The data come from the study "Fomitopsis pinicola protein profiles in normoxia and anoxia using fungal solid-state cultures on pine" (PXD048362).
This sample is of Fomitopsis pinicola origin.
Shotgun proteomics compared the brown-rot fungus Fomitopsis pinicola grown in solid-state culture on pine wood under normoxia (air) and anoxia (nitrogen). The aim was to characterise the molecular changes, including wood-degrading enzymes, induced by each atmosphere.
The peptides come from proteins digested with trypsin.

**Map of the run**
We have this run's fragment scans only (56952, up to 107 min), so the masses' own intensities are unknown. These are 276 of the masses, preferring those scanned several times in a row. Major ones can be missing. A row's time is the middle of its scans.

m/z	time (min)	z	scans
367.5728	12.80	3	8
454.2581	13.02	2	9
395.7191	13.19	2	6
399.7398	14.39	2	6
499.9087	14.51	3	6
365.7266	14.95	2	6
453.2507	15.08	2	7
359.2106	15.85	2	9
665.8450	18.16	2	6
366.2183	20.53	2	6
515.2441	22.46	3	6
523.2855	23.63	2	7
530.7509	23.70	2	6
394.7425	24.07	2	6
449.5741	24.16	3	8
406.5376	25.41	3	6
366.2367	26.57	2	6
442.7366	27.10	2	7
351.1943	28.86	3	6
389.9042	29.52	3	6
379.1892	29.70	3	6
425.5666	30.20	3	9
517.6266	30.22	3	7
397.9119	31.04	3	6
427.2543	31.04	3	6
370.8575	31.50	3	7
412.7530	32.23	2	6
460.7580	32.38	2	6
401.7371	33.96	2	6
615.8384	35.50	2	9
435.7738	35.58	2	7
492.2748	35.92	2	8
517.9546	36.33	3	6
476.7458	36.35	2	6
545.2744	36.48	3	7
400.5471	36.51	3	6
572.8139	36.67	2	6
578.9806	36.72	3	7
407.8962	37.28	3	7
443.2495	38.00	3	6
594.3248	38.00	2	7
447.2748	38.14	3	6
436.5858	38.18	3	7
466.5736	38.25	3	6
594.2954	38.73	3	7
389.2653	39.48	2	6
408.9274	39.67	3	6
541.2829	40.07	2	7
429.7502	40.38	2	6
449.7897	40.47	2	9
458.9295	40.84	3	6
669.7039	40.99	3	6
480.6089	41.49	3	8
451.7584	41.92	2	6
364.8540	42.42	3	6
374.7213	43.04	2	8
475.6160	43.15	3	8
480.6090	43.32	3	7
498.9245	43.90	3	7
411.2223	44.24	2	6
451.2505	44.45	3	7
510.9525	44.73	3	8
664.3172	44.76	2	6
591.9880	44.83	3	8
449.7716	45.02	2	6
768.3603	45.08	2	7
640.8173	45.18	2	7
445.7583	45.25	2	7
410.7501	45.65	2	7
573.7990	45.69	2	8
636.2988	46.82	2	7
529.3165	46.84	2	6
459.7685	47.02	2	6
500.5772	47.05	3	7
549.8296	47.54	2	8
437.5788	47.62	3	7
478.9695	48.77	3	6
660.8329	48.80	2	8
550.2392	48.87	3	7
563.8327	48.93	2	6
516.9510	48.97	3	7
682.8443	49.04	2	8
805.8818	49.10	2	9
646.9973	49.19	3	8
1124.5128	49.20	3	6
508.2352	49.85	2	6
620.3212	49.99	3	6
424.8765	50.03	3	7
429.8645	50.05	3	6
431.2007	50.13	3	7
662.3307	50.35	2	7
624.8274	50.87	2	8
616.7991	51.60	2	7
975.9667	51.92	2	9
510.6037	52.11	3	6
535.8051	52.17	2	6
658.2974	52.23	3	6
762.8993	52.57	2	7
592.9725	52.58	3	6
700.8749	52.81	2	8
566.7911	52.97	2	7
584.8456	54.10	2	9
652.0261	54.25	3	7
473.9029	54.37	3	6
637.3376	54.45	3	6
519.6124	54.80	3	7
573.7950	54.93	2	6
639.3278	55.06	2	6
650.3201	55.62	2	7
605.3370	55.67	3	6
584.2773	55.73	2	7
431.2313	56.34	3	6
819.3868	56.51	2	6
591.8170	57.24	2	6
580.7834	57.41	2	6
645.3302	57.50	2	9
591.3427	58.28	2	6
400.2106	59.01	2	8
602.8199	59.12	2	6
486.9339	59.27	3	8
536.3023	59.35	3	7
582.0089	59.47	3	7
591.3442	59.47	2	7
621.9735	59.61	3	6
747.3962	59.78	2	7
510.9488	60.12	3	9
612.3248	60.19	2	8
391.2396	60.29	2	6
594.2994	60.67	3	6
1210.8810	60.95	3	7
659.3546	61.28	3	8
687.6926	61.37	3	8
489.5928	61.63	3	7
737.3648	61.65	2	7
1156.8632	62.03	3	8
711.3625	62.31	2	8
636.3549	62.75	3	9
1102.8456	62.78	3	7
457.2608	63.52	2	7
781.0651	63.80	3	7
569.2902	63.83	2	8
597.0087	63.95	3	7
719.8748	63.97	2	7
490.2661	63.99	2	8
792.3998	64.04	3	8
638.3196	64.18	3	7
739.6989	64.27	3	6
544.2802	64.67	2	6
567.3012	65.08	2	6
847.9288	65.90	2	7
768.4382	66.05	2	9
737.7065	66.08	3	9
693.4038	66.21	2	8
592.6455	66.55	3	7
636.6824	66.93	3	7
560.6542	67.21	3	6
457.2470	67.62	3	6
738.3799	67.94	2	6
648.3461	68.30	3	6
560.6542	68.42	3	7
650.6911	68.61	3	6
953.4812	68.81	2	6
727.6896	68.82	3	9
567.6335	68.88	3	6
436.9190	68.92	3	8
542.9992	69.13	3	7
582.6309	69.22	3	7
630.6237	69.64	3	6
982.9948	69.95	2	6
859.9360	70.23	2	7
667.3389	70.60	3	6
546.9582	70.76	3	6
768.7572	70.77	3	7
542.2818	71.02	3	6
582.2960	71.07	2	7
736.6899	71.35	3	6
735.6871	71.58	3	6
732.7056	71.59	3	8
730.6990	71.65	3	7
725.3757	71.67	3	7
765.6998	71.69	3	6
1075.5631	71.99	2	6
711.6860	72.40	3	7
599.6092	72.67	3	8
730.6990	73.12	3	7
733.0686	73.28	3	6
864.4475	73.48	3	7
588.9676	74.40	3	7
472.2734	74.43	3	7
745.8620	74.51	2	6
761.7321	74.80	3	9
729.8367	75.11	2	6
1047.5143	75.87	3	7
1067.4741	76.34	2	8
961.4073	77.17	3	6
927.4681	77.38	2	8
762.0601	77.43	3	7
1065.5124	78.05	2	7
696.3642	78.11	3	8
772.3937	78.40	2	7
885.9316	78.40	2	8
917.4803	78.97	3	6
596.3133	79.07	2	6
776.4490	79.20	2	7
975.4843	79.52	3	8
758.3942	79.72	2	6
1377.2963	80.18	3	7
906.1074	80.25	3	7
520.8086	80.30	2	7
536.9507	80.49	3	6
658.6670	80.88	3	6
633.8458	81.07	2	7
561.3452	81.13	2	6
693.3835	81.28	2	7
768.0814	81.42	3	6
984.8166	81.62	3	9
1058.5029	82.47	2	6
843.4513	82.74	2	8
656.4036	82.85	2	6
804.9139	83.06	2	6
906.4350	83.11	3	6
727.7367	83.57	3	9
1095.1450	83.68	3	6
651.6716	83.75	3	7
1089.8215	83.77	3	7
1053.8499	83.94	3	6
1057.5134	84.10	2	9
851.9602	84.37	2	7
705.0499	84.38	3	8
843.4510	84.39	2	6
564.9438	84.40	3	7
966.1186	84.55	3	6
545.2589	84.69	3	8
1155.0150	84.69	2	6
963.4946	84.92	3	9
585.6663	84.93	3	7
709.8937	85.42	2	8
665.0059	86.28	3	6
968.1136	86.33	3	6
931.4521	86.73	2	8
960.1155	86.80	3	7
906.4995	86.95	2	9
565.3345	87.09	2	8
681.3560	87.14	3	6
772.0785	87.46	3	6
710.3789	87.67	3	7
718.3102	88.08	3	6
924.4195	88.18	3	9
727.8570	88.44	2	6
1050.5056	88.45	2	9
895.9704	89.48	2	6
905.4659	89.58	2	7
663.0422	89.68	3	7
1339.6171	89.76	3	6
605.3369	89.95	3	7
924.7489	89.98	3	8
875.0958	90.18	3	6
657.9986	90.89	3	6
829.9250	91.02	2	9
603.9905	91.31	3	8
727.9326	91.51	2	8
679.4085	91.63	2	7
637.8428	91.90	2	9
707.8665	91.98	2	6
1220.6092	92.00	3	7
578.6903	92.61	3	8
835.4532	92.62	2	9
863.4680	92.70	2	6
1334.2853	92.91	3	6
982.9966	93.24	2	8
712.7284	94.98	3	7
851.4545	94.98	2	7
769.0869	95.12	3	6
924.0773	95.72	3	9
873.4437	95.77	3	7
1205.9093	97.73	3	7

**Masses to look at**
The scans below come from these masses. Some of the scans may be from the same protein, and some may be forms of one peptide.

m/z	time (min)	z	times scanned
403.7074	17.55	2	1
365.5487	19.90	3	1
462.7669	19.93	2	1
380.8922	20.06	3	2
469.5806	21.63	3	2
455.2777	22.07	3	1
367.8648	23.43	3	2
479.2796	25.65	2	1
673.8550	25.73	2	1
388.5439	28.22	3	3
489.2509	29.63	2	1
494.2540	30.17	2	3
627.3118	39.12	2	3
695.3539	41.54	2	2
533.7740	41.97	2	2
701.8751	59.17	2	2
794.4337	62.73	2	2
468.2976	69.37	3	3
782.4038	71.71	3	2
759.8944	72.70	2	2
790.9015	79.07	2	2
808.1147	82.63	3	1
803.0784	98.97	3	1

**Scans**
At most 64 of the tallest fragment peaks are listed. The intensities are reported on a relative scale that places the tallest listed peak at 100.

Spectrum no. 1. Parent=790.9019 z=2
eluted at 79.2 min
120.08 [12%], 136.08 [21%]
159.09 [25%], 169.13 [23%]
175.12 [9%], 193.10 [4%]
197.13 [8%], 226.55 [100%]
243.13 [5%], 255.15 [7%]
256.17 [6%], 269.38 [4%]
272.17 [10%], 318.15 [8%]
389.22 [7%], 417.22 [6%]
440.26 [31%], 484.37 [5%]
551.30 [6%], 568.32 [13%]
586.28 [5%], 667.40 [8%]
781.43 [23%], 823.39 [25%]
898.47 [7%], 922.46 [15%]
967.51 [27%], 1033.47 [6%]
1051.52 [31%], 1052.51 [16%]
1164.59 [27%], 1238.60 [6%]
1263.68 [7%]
Assignments:
mz,ion
175.12,y(1)
823.39,y(7)
922.46,y(8)
1051.52,y(9)
1164.59,y(10)
1263.68,y(11)
318.15,b(3)
417.22,b(4)
193.10,a(2)
389.22,a(4)
120.08,imm(F)
136.08,imm(Y)
Hits: {"YGPVIEVFEVEGSR": "highly likely"}
From: NAD-specific glutamate dehydrogenase (FOMPIDRAFT_1023833, S8E6H1, Fomitopsis schrenkii)
Probable co-eluting peptide: AALESGQLAGYAGDVWNVQPAPR [z=3] - b(3) 256.17, y(2) 272.17, y(4) 440.26, y(5) 568.32, b(10) 898.47, y(8) 967.51

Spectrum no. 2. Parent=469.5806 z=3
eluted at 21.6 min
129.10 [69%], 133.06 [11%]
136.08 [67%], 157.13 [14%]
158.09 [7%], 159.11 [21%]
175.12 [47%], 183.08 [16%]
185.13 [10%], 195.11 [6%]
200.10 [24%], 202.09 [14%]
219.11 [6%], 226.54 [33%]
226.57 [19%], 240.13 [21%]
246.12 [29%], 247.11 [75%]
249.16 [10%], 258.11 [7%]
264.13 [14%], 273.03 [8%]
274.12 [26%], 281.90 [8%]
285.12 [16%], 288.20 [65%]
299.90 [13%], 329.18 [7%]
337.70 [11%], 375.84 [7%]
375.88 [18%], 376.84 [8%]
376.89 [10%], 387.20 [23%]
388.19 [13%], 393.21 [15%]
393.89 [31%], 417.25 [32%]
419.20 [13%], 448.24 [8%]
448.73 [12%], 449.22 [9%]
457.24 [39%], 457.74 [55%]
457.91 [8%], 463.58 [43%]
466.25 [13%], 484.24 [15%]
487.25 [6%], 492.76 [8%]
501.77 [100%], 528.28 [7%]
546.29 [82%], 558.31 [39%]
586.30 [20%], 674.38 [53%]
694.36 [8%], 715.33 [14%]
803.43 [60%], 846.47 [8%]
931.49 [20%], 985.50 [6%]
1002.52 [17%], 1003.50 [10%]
Assignments:
mz,ion
175.12,y(1)
288.20,y(2)
417.25,y(3)
546.29,y(4)
674.38,y(5)
337.70,y(5)²⁺
803.43,y(6)
931.49,y(7)
466.25,y(7)²⁺
1002.52,y(8)
501.77,y(8)²⁺
558.31,y(9)²⁺
158.09,y(1)-NH3
528.28,y(4)-H2O
329.18,y(5)-NH3²⁺
393.21,y(6)-H2O²⁺
457.24,y(7)-H2O²⁺
457.74,y(7)-NH3²⁺
985.50,y(8)-NH3
492.76,y(8)-H2O²⁺
274.12,b(2)-H2O
387.20,b(3)-H2O
586.30,b(5)-H2O
264.13,a(2)
463.58,parent-H2O³⁺
157.13,LA-CO internal
185.13,LA internal
200.10,AQ internal
258.11,QE internal
136.08,imm(Y)
Hits: {"QYLAQEKEEIR": "almost certain"}
From: 60S ribosomal protein L7 (FOMPIDRAFT_1024565, S8E162, Fomitopsis schrenkii)

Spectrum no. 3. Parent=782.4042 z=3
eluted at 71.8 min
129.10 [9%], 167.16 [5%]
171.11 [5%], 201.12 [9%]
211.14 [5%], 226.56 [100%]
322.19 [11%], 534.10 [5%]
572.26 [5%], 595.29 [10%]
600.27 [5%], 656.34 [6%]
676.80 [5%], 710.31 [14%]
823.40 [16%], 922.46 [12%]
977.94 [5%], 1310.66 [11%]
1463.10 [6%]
Assignments:
mz,ion
322.19,y(2)
595.29,y(5)
710.31,y(6)
823.40,y(7)
922.46,y(8)
600.27,b(5)
1310.66,b(12)
201.12,a(2)
Hits: {"VEQQDVKLPSGEIVLDGTDFR": "highly likely"}
From: NAD-specific glutamate dehydrogenase (FOMPIDRAFT_1023833, S8E6H1, Fomitopsis schrenkii)

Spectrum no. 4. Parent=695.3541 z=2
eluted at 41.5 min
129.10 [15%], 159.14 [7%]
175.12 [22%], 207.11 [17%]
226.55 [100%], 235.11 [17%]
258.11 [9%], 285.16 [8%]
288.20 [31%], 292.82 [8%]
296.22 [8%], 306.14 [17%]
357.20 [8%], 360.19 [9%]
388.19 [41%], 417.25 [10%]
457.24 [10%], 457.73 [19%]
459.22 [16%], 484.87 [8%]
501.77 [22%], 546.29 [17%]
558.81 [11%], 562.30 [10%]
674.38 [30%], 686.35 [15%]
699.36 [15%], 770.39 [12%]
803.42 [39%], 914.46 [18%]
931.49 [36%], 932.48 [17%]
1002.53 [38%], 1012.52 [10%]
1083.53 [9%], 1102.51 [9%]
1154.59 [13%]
Against scan 2, the neutral mass is about 17.03 Da lighter. Shared peaks include scan 2's y(2), y(3), y(4), y(5), y(6), y(7), y(8) and y(8)²⁺.
Assignments:
mz,ion
175.12,y(1)
288.20,y(2)
417.25,y(3)
546.29,y(4)
674.38,y(5)
803.42,y(6)
931.49,y(7)
1002.53,y(8)
501.77,y(8)²⁺
388.19,b(3)
459.22,b(4)
1102.51,b(9)
914.46,y(7)-NH3
457.24,y(7)-H2O²⁺
457.73,y(7)-NH3²⁺
360.19,a(3)
686.35,parent-H2O²⁺
258.11,QE internal
Hits: {"(-17.03)-QYLAQEKEEIR": "almost certain"}
From: 60S ribosomal protein L7 (FOMPIDRAFT_1024565, S8E162, Fomitopsis schrenkii)
Probable co-eluting peptide: SFAAEIAHNVSSR [z=2] - b(2) 235.11, y(5) 562.30, y(6) 699.36, y(7) 770.39, y(9) 1012.52, y(11) 1154.59

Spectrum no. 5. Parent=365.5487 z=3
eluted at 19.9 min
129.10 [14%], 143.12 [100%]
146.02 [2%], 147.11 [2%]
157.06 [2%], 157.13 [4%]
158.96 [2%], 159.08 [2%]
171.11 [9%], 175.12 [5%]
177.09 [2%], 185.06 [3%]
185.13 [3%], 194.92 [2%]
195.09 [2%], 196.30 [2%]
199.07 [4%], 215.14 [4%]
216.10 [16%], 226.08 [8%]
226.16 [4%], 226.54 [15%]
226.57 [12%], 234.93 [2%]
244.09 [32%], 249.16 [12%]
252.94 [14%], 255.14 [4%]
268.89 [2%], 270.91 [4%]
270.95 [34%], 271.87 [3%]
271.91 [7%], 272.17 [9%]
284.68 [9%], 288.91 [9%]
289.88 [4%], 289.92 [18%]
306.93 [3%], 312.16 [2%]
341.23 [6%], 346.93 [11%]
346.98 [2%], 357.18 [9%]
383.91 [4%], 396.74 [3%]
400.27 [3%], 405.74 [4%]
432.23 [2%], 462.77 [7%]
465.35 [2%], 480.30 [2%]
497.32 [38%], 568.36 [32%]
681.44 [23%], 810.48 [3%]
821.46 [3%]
Assignments:
mz,ion
175.12,y(1)
272.17,y(2)
400.27,y(3)
497.32,y(4)
249.16,y(4)²⁺
568.36,y(5)
284.68,y(5)²⁺
681.44,y(6)
341.23,y(6)²⁺
810.48,y(7)
405.74,y(7)²⁺
462.77,y(8)²⁺
171.11,b(2)
255.14,y(2)-NH3
480.30,y(4)-NH3
396.74,y(7)-H2O²⁺
143.12,a(2)
157.13,IA-CO internal
185.13,IA internal
216.10,NE-CO internal
226.08,NE-H2O internal
226.16,PK internal
244.09,NE internal
357.18,INE internal
Hits: {"GINEIAPKPR": "almost certain"}
From: 60S ribosomal protein L7 (FOMPIDRAFT_1024565, S8E162, Fomitopsis schrenkii)

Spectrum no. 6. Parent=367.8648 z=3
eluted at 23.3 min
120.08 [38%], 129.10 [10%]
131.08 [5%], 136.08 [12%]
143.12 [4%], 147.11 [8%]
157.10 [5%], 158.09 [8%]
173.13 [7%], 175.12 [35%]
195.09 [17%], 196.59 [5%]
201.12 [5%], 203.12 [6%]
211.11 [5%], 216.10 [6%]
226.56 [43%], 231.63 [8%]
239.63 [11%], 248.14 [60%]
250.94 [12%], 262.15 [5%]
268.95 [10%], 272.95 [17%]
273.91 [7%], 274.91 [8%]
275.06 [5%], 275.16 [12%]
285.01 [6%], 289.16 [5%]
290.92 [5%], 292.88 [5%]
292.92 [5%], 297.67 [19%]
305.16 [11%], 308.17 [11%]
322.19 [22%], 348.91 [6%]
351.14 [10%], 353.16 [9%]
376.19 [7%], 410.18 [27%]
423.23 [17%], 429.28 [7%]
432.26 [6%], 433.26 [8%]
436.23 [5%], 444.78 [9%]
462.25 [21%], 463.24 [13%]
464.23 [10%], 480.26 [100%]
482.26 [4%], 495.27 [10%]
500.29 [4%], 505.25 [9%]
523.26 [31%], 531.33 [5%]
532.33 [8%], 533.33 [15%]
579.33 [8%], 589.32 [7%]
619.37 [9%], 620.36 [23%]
Assignments:
mz,ion
175.12,y(1)
322.19,y(2)
423.23,y(3)
480.26,y(4)
216.10,b(2)
353.16,b(3)
410.18,b(4)
523.26,b(5)
158.09,y(1)-NH3
305.16,y(2)-NH3
203.12,y(3)-H2O²⁺
462.25,y(4)-H2O
231.63,y(4)-H2O²⁺
196.59,b(4)-H2O²⁺
505.25,b(5)-H2O
495.27,a(5)
129.10,VG-CO internal
157.10,VG internal
195.09,HG internal
308.17,HGL internal
436.23,QHGL internal
120.08,imm(F)
Hits: {"SQHGLVGTFR": "almost certain"}
From: Mitochondrial carrier (FOMPIDRAFT_1030957, S8E284, Fomitopsis schrenkii)

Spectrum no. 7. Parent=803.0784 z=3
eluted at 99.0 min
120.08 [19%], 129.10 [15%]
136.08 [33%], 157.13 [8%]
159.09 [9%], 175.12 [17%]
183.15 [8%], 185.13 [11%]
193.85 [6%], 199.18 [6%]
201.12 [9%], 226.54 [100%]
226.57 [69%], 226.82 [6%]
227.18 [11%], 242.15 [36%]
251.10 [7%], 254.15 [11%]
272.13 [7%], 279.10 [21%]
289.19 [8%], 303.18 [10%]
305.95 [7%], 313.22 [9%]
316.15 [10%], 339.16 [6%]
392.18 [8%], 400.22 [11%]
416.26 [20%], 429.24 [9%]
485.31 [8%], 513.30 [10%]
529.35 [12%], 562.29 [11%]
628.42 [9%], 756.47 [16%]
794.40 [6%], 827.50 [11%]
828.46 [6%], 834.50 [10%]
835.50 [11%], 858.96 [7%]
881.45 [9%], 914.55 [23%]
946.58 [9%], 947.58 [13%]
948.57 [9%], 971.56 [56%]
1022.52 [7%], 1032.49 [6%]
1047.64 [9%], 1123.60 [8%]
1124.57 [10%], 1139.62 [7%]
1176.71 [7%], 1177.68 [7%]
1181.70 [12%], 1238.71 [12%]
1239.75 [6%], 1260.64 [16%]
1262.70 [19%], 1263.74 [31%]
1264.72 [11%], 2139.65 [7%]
Assignments:
mz,ion
562.29,y(5)
881.45,y(8)
1123.60,y(10)
1260.64,y(11)
794.40,y(14)²⁺
279.10,b(2)
392.18,b(3)
129.10,y(1)-H2O
251.10,a(2)
120.08,imm(F)
136.08,imm(Y)
Hits: {"YDILSVEDLVHEIFTAGPNFK": "highly likely"}
From: 60S ribosomal protein L7 (FOMPIDRAFT_1024565, S8E162, Fomitopsis schrenkii)

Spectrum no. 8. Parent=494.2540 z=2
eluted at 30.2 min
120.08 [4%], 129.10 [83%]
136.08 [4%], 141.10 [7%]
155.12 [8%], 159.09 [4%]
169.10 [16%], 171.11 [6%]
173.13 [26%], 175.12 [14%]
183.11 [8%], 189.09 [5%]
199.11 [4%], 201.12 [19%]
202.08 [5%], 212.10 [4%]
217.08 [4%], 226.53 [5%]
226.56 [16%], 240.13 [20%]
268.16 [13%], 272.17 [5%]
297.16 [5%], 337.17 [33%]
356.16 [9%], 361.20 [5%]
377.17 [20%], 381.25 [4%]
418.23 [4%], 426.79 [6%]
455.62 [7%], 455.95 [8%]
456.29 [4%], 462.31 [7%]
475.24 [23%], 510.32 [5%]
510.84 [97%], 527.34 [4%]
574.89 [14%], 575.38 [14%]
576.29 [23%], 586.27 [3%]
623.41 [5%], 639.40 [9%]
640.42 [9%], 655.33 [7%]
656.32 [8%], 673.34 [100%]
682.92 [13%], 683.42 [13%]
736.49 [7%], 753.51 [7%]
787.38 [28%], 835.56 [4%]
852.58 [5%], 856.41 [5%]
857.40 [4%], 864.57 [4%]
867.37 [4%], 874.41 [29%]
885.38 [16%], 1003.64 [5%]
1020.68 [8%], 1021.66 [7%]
Assignments:
mz,ion
175.12,y(1)
361.20,y(2)
475.24,y(4)
576.29,y(5)
673.34,y(6)
337.17,y(6)²⁺
787.38,y(7)
874.41,y(8)
201.12,b(2)
655.33,y(6)-H2O
656.32,y(6)-NH3
856.41,y(8)-H2O
857.40,y(8)-NH3
183.11,b(2)-H2O
297.16,b(3)-H2O
173.13,a(2)
159.09,imm(W)
Hits: {"LSNPTGGWR": "almost certain"}
From: 60S ribosomal protein L7 (FOMPIDRAFT_1024565, S8E162, Fomitopsis schrenkii)
Probable co-eluting peptide: LSEKPAVLIVRPR [z=3] - y(2) 272.17, y(4) 527.34, y(5) 640.42, y(6) 753.51, y(7) 852.58

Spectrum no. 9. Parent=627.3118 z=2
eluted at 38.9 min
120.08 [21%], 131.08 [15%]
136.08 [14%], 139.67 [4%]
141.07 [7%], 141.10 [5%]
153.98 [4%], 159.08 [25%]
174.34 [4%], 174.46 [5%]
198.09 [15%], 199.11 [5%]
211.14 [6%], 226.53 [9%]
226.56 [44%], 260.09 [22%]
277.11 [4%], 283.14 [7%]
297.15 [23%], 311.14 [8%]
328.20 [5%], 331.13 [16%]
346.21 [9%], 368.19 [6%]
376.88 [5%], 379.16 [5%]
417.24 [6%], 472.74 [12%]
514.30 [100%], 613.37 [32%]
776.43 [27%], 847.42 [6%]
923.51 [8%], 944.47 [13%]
Assignments:
mz,ion
346.21,y(3)
417.24,y(4)
514.30,y(5)
613.37,y(6)
776.43,y(7)
923.51,y(8)
159.08,b(2)
331.13,b(4)
141.07,b(2)-H2O
198.09,b(3)-H2O
131.08,a(2)
260.09,SGD internal
283.14,FY-CO internal
297.15,PAQ internal
311.14,FY internal
368.19,PAQA internal
120.08,imm(F)
136.08,imm(Y)
Hits: {"ASGDFYVPAQAK": "almost certain"}
From: 60S ribosomal protein L7 (FOMPIDRAFT_1024565, S8E162, Fomitopsis schrenkii)

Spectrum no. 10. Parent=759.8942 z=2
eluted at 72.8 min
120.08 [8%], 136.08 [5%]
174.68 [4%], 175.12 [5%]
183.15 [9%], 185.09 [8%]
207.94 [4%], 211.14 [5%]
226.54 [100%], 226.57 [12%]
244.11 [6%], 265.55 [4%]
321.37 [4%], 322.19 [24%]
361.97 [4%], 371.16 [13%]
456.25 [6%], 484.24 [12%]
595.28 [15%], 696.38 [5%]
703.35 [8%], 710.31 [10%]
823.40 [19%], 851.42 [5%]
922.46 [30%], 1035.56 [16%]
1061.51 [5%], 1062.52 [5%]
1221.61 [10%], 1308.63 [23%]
Compared with scan 3, this peptide measures about 826.42 Da lighter. The peaks in common include that scan's y(2), y(5), y(6), y(7) and y(8). Shifted by that mass: scan 3's b(12) to 484.24 (b(5) here).
Assignments:
mz,ion
175.12,y(1)
322.19,y(2)
595.28,y(5)
710.31,y(6)
823.40,y(7)
922.46,y(8)
1035.56,y(9)
1221.61,y(11)
1308.63,y(12)
703.35,y(13)²⁺
211.14,b(2)
484.24,b(5)
696.38,b(7)
183.15,a(2)
185.09,PS internal
371.16,PSGE internal
120.08,imm(F)
Hits: {"LPSGEIVLDGTDFR": "almost certain"}
From: NAD-specific glutamate dehydrogenase (FOMPIDRAFT_1023833, S8E6H1, Fomitopsis schrenkii)

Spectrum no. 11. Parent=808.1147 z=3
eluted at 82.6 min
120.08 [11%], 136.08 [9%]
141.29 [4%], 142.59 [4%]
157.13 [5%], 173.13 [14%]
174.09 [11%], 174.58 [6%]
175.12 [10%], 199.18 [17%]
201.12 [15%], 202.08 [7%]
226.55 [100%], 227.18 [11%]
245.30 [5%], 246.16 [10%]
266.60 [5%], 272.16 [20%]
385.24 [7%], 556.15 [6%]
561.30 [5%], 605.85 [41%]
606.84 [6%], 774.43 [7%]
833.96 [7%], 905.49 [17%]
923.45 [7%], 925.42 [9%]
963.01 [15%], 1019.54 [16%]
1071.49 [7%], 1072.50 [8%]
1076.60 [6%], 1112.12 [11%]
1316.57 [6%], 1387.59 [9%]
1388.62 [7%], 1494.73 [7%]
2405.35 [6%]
Assignments:
mz,ion
175.12,y(1)
605.85,y(11)²⁺
905.49,y(18)²⁺
963.01,y(19)²⁺
1019.54,y(20)²⁺
774.43,y(23)³⁺
201.12,b(2)
272.16,b(3)
385.24,b(4)
173.13,a(2)
202.08,GSG internal
Hits: {"TVAIIDGSGVLADPAGLDRAELIR": "highly likely"}
From: NAD-specific glutamate dehydrogenase (FOMPIDRAFT_1023833, S8E6H1, Fomitopsis schrenkii)

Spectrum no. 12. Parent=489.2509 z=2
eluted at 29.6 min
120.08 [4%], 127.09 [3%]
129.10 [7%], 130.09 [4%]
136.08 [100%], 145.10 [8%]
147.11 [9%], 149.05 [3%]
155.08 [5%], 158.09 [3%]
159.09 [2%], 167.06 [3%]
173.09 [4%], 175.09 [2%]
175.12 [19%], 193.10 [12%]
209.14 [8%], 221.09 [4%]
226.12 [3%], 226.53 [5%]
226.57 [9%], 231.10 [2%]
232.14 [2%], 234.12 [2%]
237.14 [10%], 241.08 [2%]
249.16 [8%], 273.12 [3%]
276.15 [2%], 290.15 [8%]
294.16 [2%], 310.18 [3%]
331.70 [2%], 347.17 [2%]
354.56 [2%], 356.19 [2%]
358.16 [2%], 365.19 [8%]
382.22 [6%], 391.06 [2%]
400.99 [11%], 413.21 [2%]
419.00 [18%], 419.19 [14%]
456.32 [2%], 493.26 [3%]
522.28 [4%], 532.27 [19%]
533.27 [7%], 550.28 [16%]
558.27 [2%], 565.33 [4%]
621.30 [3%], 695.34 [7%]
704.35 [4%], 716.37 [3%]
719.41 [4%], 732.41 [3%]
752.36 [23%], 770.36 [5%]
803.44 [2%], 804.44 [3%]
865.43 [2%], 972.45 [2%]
Assignments:
mz,ion
147.11,y(1)
310.18,y(2)
565.33,y(5)
331.70,y(6)²⁺
719.41,y(7)
129.10,y(1)-H2O
130.09,y(1)-NH3
241.08,b(2)-H2O
231.10,a(2)
226.12,GPA internal
136.08,imm(Y)
Hits: {"EEGPAALYK": "highly likely"}
From: Mitochondrial carrier (FOMPIDRAFT_1030957, S8E284, Fomitopsis schrenkii)
Probable co-eluting peptide: HVGAQGYGYLEDR [z=3] - y(1) 175.12, b(2) 237.14, y(2) 290.15, b(3) 294.16, b(4) 365.19, y(3) 419.19, y(4) 532.27, b(6) 550.28, y(5) 695.34, y(6) 752.36, b(8) 770.36

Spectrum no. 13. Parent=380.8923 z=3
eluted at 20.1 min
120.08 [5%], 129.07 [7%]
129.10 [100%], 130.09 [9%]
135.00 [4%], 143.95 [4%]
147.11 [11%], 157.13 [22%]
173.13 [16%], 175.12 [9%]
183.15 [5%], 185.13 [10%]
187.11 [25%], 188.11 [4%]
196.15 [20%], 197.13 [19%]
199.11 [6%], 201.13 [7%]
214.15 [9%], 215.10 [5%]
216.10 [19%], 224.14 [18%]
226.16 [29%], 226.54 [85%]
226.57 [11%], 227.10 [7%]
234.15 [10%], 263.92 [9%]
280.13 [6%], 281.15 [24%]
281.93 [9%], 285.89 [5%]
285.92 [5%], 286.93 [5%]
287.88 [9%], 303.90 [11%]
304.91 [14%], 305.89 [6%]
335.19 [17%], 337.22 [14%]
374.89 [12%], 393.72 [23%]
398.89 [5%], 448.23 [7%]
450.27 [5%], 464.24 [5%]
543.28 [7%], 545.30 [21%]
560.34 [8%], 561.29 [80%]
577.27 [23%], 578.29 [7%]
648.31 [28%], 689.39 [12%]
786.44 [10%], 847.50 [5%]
Assignments:
mz,ion
147.11,y(1)
234.15,y(2)
335.19,y(3)
464.24,y(4)
561.29,y(5)
281.15,y(5)²⁺
689.39,y(6)
786.44,y(7)
393.72,y(7)²⁺
450.27,y(8)²⁺
129.10,y(1)-H2O
130.09,y(1)-NH3
543.28,y(5)-H2O
224.14,b(2)-H2O
337.22,b(3)-H2O
214.15,a(2)
374.89,parent-H2O³⁺
Hits: {"QLLPKPETSK": "almost certain"}
From: Mitochondrial carrier (FOMPIDRAFT_1030957, S8E284, Fomitopsis schrenkii)

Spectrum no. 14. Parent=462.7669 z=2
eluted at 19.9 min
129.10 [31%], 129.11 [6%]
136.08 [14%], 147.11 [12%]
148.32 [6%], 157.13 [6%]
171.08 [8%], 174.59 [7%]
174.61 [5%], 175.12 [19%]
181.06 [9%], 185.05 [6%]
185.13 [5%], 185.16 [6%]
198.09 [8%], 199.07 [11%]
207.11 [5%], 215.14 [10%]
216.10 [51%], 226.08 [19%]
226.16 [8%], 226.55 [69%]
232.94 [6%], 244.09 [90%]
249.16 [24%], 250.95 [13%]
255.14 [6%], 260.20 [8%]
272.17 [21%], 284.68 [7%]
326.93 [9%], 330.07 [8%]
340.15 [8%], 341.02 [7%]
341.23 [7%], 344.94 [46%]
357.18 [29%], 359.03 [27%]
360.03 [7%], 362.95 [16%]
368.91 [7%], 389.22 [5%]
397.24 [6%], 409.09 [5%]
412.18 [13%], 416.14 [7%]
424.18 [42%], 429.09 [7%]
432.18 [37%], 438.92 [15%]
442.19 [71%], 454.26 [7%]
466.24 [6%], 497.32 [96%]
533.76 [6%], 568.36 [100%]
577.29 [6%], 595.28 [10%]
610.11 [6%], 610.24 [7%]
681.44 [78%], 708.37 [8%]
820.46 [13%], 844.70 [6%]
Relative to scan 5, this peptide measures about 170.11 Da lighter. Recurring here: scan 5's y(1), y(2), y(4), y(4)²⁺, y(5), y(5)²⁺, y(6) and y(6)²⁺.
Assignments:
mz,ion
175.12,y(1)
272.17,y(2)
497.32,y(4)
249.16,y(4)²⁺
568.36,y(5)
284.68,y(5)²⁺
681.44,y(6)
341.23,y(6)²⁺
244.09,b(2)
357.18,b(3)
255.14,y(2)-NH3
226.08,b(2)-H2O
340.15,b(3)-NH3
216.10,a(2)
454.26,parent-NH3²⁺
157.13,IA-CO internal
185.13,IA internal
226.16,PK internal
129.11,imm(R)
Hits: {"NEIAPKPR": "highly likely"}
From: 60S ribosomal protein L7 (FOMPIDRAFT_1024565, S8E162, Fomitopsis schrenkii)

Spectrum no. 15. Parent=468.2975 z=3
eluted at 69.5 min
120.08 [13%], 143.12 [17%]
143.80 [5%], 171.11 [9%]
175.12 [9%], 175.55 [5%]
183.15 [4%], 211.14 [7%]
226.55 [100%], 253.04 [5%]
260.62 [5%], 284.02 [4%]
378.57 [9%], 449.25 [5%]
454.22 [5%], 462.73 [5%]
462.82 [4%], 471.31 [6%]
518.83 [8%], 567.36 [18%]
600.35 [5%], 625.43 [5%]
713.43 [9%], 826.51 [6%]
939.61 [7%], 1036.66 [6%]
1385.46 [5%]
Assignments:
mz,ion
175.12,y(1)
471.31,y(4)
600.35,y(5)
713.43,y(6)
826.51,y(7)
939.61,y(8)
1036.66,y(9)
518.83,y(9)²⁺
567.36,y(10)²⁺
171.11,b(2)
143.12,a(2)
Hits: {"GLVPPLLLEAPKR": "almost certain"}
From: Mitochondrial carrier (FOMPIDRAFT_1030957, S8E284, Fomitopsis schrenkii)

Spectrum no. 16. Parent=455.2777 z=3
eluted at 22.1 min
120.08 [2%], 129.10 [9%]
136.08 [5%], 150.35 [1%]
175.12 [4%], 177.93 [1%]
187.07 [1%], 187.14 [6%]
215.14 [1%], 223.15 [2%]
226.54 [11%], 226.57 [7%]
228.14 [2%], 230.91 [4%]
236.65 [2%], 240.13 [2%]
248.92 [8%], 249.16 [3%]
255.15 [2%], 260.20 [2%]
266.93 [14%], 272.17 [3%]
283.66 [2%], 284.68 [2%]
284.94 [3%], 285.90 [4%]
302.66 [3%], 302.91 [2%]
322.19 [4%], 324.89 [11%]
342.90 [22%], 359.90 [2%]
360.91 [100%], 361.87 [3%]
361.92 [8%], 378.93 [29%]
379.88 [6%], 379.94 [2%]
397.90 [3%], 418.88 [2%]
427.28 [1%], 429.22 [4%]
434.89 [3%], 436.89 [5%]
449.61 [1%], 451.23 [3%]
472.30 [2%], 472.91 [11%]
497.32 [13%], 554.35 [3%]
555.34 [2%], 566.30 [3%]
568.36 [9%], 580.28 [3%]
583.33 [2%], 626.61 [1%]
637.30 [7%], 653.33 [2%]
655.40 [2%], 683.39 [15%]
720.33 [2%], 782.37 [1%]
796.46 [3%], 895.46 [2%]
Compared with scan 5, the neutral mass is about 269.19 Da heavier. Recurring here: scan 5's y(1), y(2), y(4), y(4)²⁺, y(5) and y(5)²⁺.
Assignments:
mz,ion
175.12,y(1)
272.17,y(2)
497.32,y(4)
249.16,y(4)²⁺
568.36,y(5)
284.68,y(5)²⁺
554.35,b(5)
683.39,b(6)
796.46,b(7)
255.15,y(2)-NH3
449.61,parent-NH3³⁺
Hits: {"IRGINEIAPKPR": "highly likely"}
From: 60S ribosomal protein L7 (FOMPIDRAFT_1024565, S8E162, Fomitopsis schrenkii)

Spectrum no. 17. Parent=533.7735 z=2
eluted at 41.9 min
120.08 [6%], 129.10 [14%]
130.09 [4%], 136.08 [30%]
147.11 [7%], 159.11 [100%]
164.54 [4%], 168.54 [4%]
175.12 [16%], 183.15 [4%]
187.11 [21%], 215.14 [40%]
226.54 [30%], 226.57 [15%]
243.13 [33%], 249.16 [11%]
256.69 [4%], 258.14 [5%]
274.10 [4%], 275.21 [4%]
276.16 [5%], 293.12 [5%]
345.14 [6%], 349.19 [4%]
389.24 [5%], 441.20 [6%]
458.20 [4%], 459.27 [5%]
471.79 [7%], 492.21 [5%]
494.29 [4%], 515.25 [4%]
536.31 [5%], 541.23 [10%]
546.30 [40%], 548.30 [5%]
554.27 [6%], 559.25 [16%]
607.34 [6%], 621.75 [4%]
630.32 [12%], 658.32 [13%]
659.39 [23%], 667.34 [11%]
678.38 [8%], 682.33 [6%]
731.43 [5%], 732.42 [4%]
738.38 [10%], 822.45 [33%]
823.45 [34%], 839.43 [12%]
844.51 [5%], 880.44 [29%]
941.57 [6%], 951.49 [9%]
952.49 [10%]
Assignments:
mz,ion
147.11,y(1)
276.16,y(2)
389.24,y(3)
536.31,y(4)
607.34,y(5)
678.38,y(6)
880.44,y(8)
187.11,b(2)
129.10,y(1)-H2O
130.09,y(1)-NH3
258.14,y(2)-H2O
159.11,a(2)
274.10,SDA internal
345.14,SDAA internal
120.08,imm(F)
Hits: {"SVSDAAFLEK": "almost certain"}
From: NAD-specific glutamate dehydrogenase (FOMPIDRAFT_1023833, S8E6H1, Fomitopsis schrenkii)
Probable co-eluting peptide: LEYLSANVR [z=2] - y(1) 175.12, b(2) 243.13, y(4) 459.27, y(5) 546.30, y(6) 659.39, y(7) 822.45, y(8) 951.49

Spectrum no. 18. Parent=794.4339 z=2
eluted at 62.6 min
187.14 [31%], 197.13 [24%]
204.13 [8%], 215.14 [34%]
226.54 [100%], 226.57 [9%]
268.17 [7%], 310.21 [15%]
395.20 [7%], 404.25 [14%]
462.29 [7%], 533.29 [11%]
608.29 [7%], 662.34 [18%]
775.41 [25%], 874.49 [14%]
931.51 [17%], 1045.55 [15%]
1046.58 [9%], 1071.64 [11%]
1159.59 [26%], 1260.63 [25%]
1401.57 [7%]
Assignments:
mz,ion
204.13,y(2)
404.25,y(4)
533.29,y(5)
662.34,y(6)
775.41,y(7)
874.49,y(8)
931.51,y(9)
1045.55,y(10)
1159.59,y(11)
1260.63,y(12)
215.14,b(2)
197.13,b(2)-H2O
310.21,b(3)-H2O
187.14,a(2)
Hits: {"ITLTNNGVIEESLGK": "almost certain"}
From: 60S ribosomal protein L7 (FOMPIDRAFT_1024565, S8E162, Fomitopsis schrenkii)

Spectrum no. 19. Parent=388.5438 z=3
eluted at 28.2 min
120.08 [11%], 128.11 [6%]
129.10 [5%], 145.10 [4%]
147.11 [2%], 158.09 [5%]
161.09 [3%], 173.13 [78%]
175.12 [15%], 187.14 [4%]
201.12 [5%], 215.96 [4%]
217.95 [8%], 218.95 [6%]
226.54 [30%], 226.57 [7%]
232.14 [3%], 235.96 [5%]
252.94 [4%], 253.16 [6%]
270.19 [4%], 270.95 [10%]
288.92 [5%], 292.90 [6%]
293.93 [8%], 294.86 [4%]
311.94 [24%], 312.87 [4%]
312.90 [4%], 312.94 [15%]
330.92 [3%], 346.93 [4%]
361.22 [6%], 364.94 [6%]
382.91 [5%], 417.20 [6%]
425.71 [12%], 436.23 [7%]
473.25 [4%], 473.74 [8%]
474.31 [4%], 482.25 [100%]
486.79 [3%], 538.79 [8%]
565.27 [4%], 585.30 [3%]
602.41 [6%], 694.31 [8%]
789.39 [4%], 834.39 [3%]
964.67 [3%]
Assignments:
mz,ion
175.12,y(1)
232.14,y(2)
436.23,y(4)
565.27,y(5)
694.31,y(6)
425.71,y(7)²⁺
482.25,y(8)²⁺
538.79,y(9)²⁺
201.12,b(2)
158.09,y(1)-NH3
417.20,y(7)-NH3²⁺
473.25,y(8)-H2O²⁺
473.74,y(8)-NH3²⁺
173.13,a(2)
270.19,IR internal
120.08,imm(F)
Hits: {"SIIREEGFGR": "almost certain"}
From: Mitochondrial carrier (FOMPIDRAFT_1030957, S8E284, Fomitopsis schrenkii)

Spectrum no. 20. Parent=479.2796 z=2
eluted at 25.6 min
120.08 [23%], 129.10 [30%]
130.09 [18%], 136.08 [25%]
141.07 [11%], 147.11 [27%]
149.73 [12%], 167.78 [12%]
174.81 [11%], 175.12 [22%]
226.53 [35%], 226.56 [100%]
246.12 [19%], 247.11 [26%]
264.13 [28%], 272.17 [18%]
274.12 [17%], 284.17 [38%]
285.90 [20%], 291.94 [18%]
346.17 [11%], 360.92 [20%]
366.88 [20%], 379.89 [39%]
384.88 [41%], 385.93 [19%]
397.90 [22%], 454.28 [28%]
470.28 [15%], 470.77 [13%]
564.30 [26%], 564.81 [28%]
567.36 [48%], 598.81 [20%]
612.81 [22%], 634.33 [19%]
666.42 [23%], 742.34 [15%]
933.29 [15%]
Assignments:
mz,ion
147.11,y(1)
284.17,y(2)
454.28,y(4)
567.36,y(5)
666.42,y(6)
129.10,y(1)-H2O
130.09,y(1)-NH3
274.12,b(2)-H2O
264.13,a(2)
136.08,imm(Y)
Hits: {"QYVLGIHK": "almost certain"}
From: NAD-specific glutamate dehydrogenase (FOMPIDRAFT_1023833, S8E6H1, Fomitopsis schrenkii)

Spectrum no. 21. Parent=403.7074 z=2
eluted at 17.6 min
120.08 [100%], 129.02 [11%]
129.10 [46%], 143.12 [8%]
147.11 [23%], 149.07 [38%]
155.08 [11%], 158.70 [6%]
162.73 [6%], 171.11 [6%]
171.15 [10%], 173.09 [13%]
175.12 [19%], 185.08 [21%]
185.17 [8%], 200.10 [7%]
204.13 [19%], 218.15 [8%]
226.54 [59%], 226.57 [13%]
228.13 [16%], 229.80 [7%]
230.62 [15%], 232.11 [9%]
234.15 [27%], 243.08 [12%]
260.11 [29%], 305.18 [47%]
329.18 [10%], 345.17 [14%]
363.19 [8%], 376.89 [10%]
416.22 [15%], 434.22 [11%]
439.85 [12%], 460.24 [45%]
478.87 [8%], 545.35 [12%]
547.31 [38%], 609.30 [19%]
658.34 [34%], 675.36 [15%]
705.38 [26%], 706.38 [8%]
Assignments:
mz,ion
147.11,y(1)
204.13,y(2)
305.18,y(3)
434.22,y(4)
547.31,y(5)
675.36,y(6)
260.11,b(2)
129.10,y(1)-H2O
416.22,y(4)-H2O
658.34,y(6)-NH3
329.18,y(6)-H2O²⁺
243.08,b(2)-NH3
232.11,a(2)
Hits: {"MQLETGK": "almost certain"}
From: Mitochondrial carrier (FOMPIDRAFT_1030957, S8E284, Fomitopsis schrenkii)

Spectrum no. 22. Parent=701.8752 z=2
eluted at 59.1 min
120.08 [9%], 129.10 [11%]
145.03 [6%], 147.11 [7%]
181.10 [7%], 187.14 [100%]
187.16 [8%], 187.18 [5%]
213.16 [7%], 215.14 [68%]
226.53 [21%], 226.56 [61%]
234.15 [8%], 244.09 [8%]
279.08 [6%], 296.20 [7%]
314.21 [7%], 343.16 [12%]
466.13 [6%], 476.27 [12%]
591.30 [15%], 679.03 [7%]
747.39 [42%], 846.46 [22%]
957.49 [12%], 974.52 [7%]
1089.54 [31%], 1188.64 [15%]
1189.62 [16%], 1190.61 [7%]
Assignments:
mz,ion
147.11,y(1)
234.15,y(2)
476.27,y(4)
591.30,y(5)
747.39,y(7)
846.46,y(8)
974.52,y(9)
1089.54,y(10)
215.14,b(2)
314.21,b(3)
129.10,y(1)-H2O
957.49,y(9)-NH3
296.20,b(3)-H2O
187.14,a(2)
213.16,LV internal
244.09,DQ internal
343.16,VDQ internal
Hits: {"TLVDQVGVDELSK": "almost certain"}
From: NAD-specific glutamate dehydrogenase (FOMPIDRAFT_1023833, S8E6H1, Fomitopsis schrenkii)

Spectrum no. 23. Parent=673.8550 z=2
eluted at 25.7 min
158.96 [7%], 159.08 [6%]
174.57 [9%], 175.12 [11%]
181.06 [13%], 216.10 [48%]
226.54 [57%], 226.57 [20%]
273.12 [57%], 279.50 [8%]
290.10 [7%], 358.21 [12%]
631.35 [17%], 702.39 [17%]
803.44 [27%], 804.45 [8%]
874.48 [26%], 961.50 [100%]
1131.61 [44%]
Assignments:
mz,ion
175.12,y(1)
631.35,y(5)
702.39,y(6)
803.44,y(7)
874.48,y(8)
961.50,y(9)
1131.61,y(11)
216.10,b(2)
273.12,b(3)
159.08,SA internal
Hits: {"SQGISATASQQLR": "almost certain"}
From: NAD-specific glutamate dehydrogenase (FOMPIDRAFT_1023833, S8E6H1, Fomitopsis schrenkii)

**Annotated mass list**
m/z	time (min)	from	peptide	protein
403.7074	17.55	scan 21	MQLETGK	Mitochondrial carrier (S8E284)
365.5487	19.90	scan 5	GINEIAPKPR	60S ribosomal protein L7 (S8E162)
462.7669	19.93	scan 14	NEIAPKPR	60S ribosomal protein L7 (S8E162)
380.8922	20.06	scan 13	QLLPKPETSK	Mitochondrial carrier (S8E284)
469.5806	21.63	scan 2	QYLAQEKEEIR	60S ribosomal protein L7 (S8E162)
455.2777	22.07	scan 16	IRGINEIAPKPR	60S ribosomal protein L7 (S8E162)
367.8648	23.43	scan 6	SQHGLVGTFR	Mitochondrial carrier (S8E284)
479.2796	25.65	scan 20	QYVLGIHK	NAD-specific glutamate dehydrogenase (S8E6H1)
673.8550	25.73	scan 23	SQGISATASQQLR	NAD-specific glutamate dehydrogenase (S8E6H1)
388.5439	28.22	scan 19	SIIREEGFGR	Mitochondrial carrier (S8E284)
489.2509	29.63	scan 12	EEGPAALYK	Mitochondrial carrier (S8E284)
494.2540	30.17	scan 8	LSNPTGGWR	60S ribosomal protein L7 (S8E162)
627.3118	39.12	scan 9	ASGDFYVPAQAK	60S ribosomal protein L7 (S8E162)
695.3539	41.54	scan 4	(-17.03)-QYLAQEKEEIR	60S ribosomal protein L7 (S8E162)
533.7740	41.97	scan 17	SVSDAAFLEK	NAD-specific glutamate dehydrogenase (S8E6H1)
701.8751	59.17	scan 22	TLVDQVGVDELSK	NAD-specific glutamate dehydrogenase (S8E6H1)
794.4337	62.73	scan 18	ITLTNNGVIEESLGK	60S ribosomal protein L7 (S8E162)
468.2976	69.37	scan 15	GLVPPLLLEAPKR	Mitochondrial carrier (S8E284)
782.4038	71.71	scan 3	VEQQDVKLPSGEIVLDGTDFR	NAD-specific glutamate dehydrogenase (S8E6H1)
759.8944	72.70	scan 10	LPSGEIVLDGTDFR	NAD-specific glutamate dehydrogenase (S8E6H1)
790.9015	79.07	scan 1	YGPVIEVFEVEGSR	NAD-specific glutamate dehydrogenase (S8E6H1)
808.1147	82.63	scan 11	TVAIIDGSGVLADPAGLDRAELIR	NAD-specific glutamate dehydrogenase (S8E6H1)
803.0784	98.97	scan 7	YDILSVEDLVHEIFTAGPNFK	60S ribosomal protein L7 (S8E162)

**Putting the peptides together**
- Scans 1, 3, 10, 11, 17, 20, 22 and 23: 8 peptides of NAD-specific glutamate dehydrogenase (FOMPIDRAFT_1023833, S8E6H1, Fomitopsis schrenkii). These scans cover residues 164-176, 200-209, 229-242, 679-686, 719-742, 767-787 and 972-984 of its 1025 residues.
- Scans 2, 4, 5, 7, 8, 9, 14, 16 and 18: 8 peptides of 60S ribosomal protein L7 (FOMPIDRAFT_1024565, S8E162, Fomitopsis schrenkii). These scans cover residues 61-71, 78-89, 96-107, 168-203 and 214-222 of its 250 residues.
- Scans 6, 12, 13, 15, 19 and 21: 6 peptides of Mitochondrial carrier (FOMPIDRAFT_1030957, S8E284, Fomitopsis schrenkii). These scans cover residues 39-65, 69-81, 187-196 and 260-268 of its 304 residues.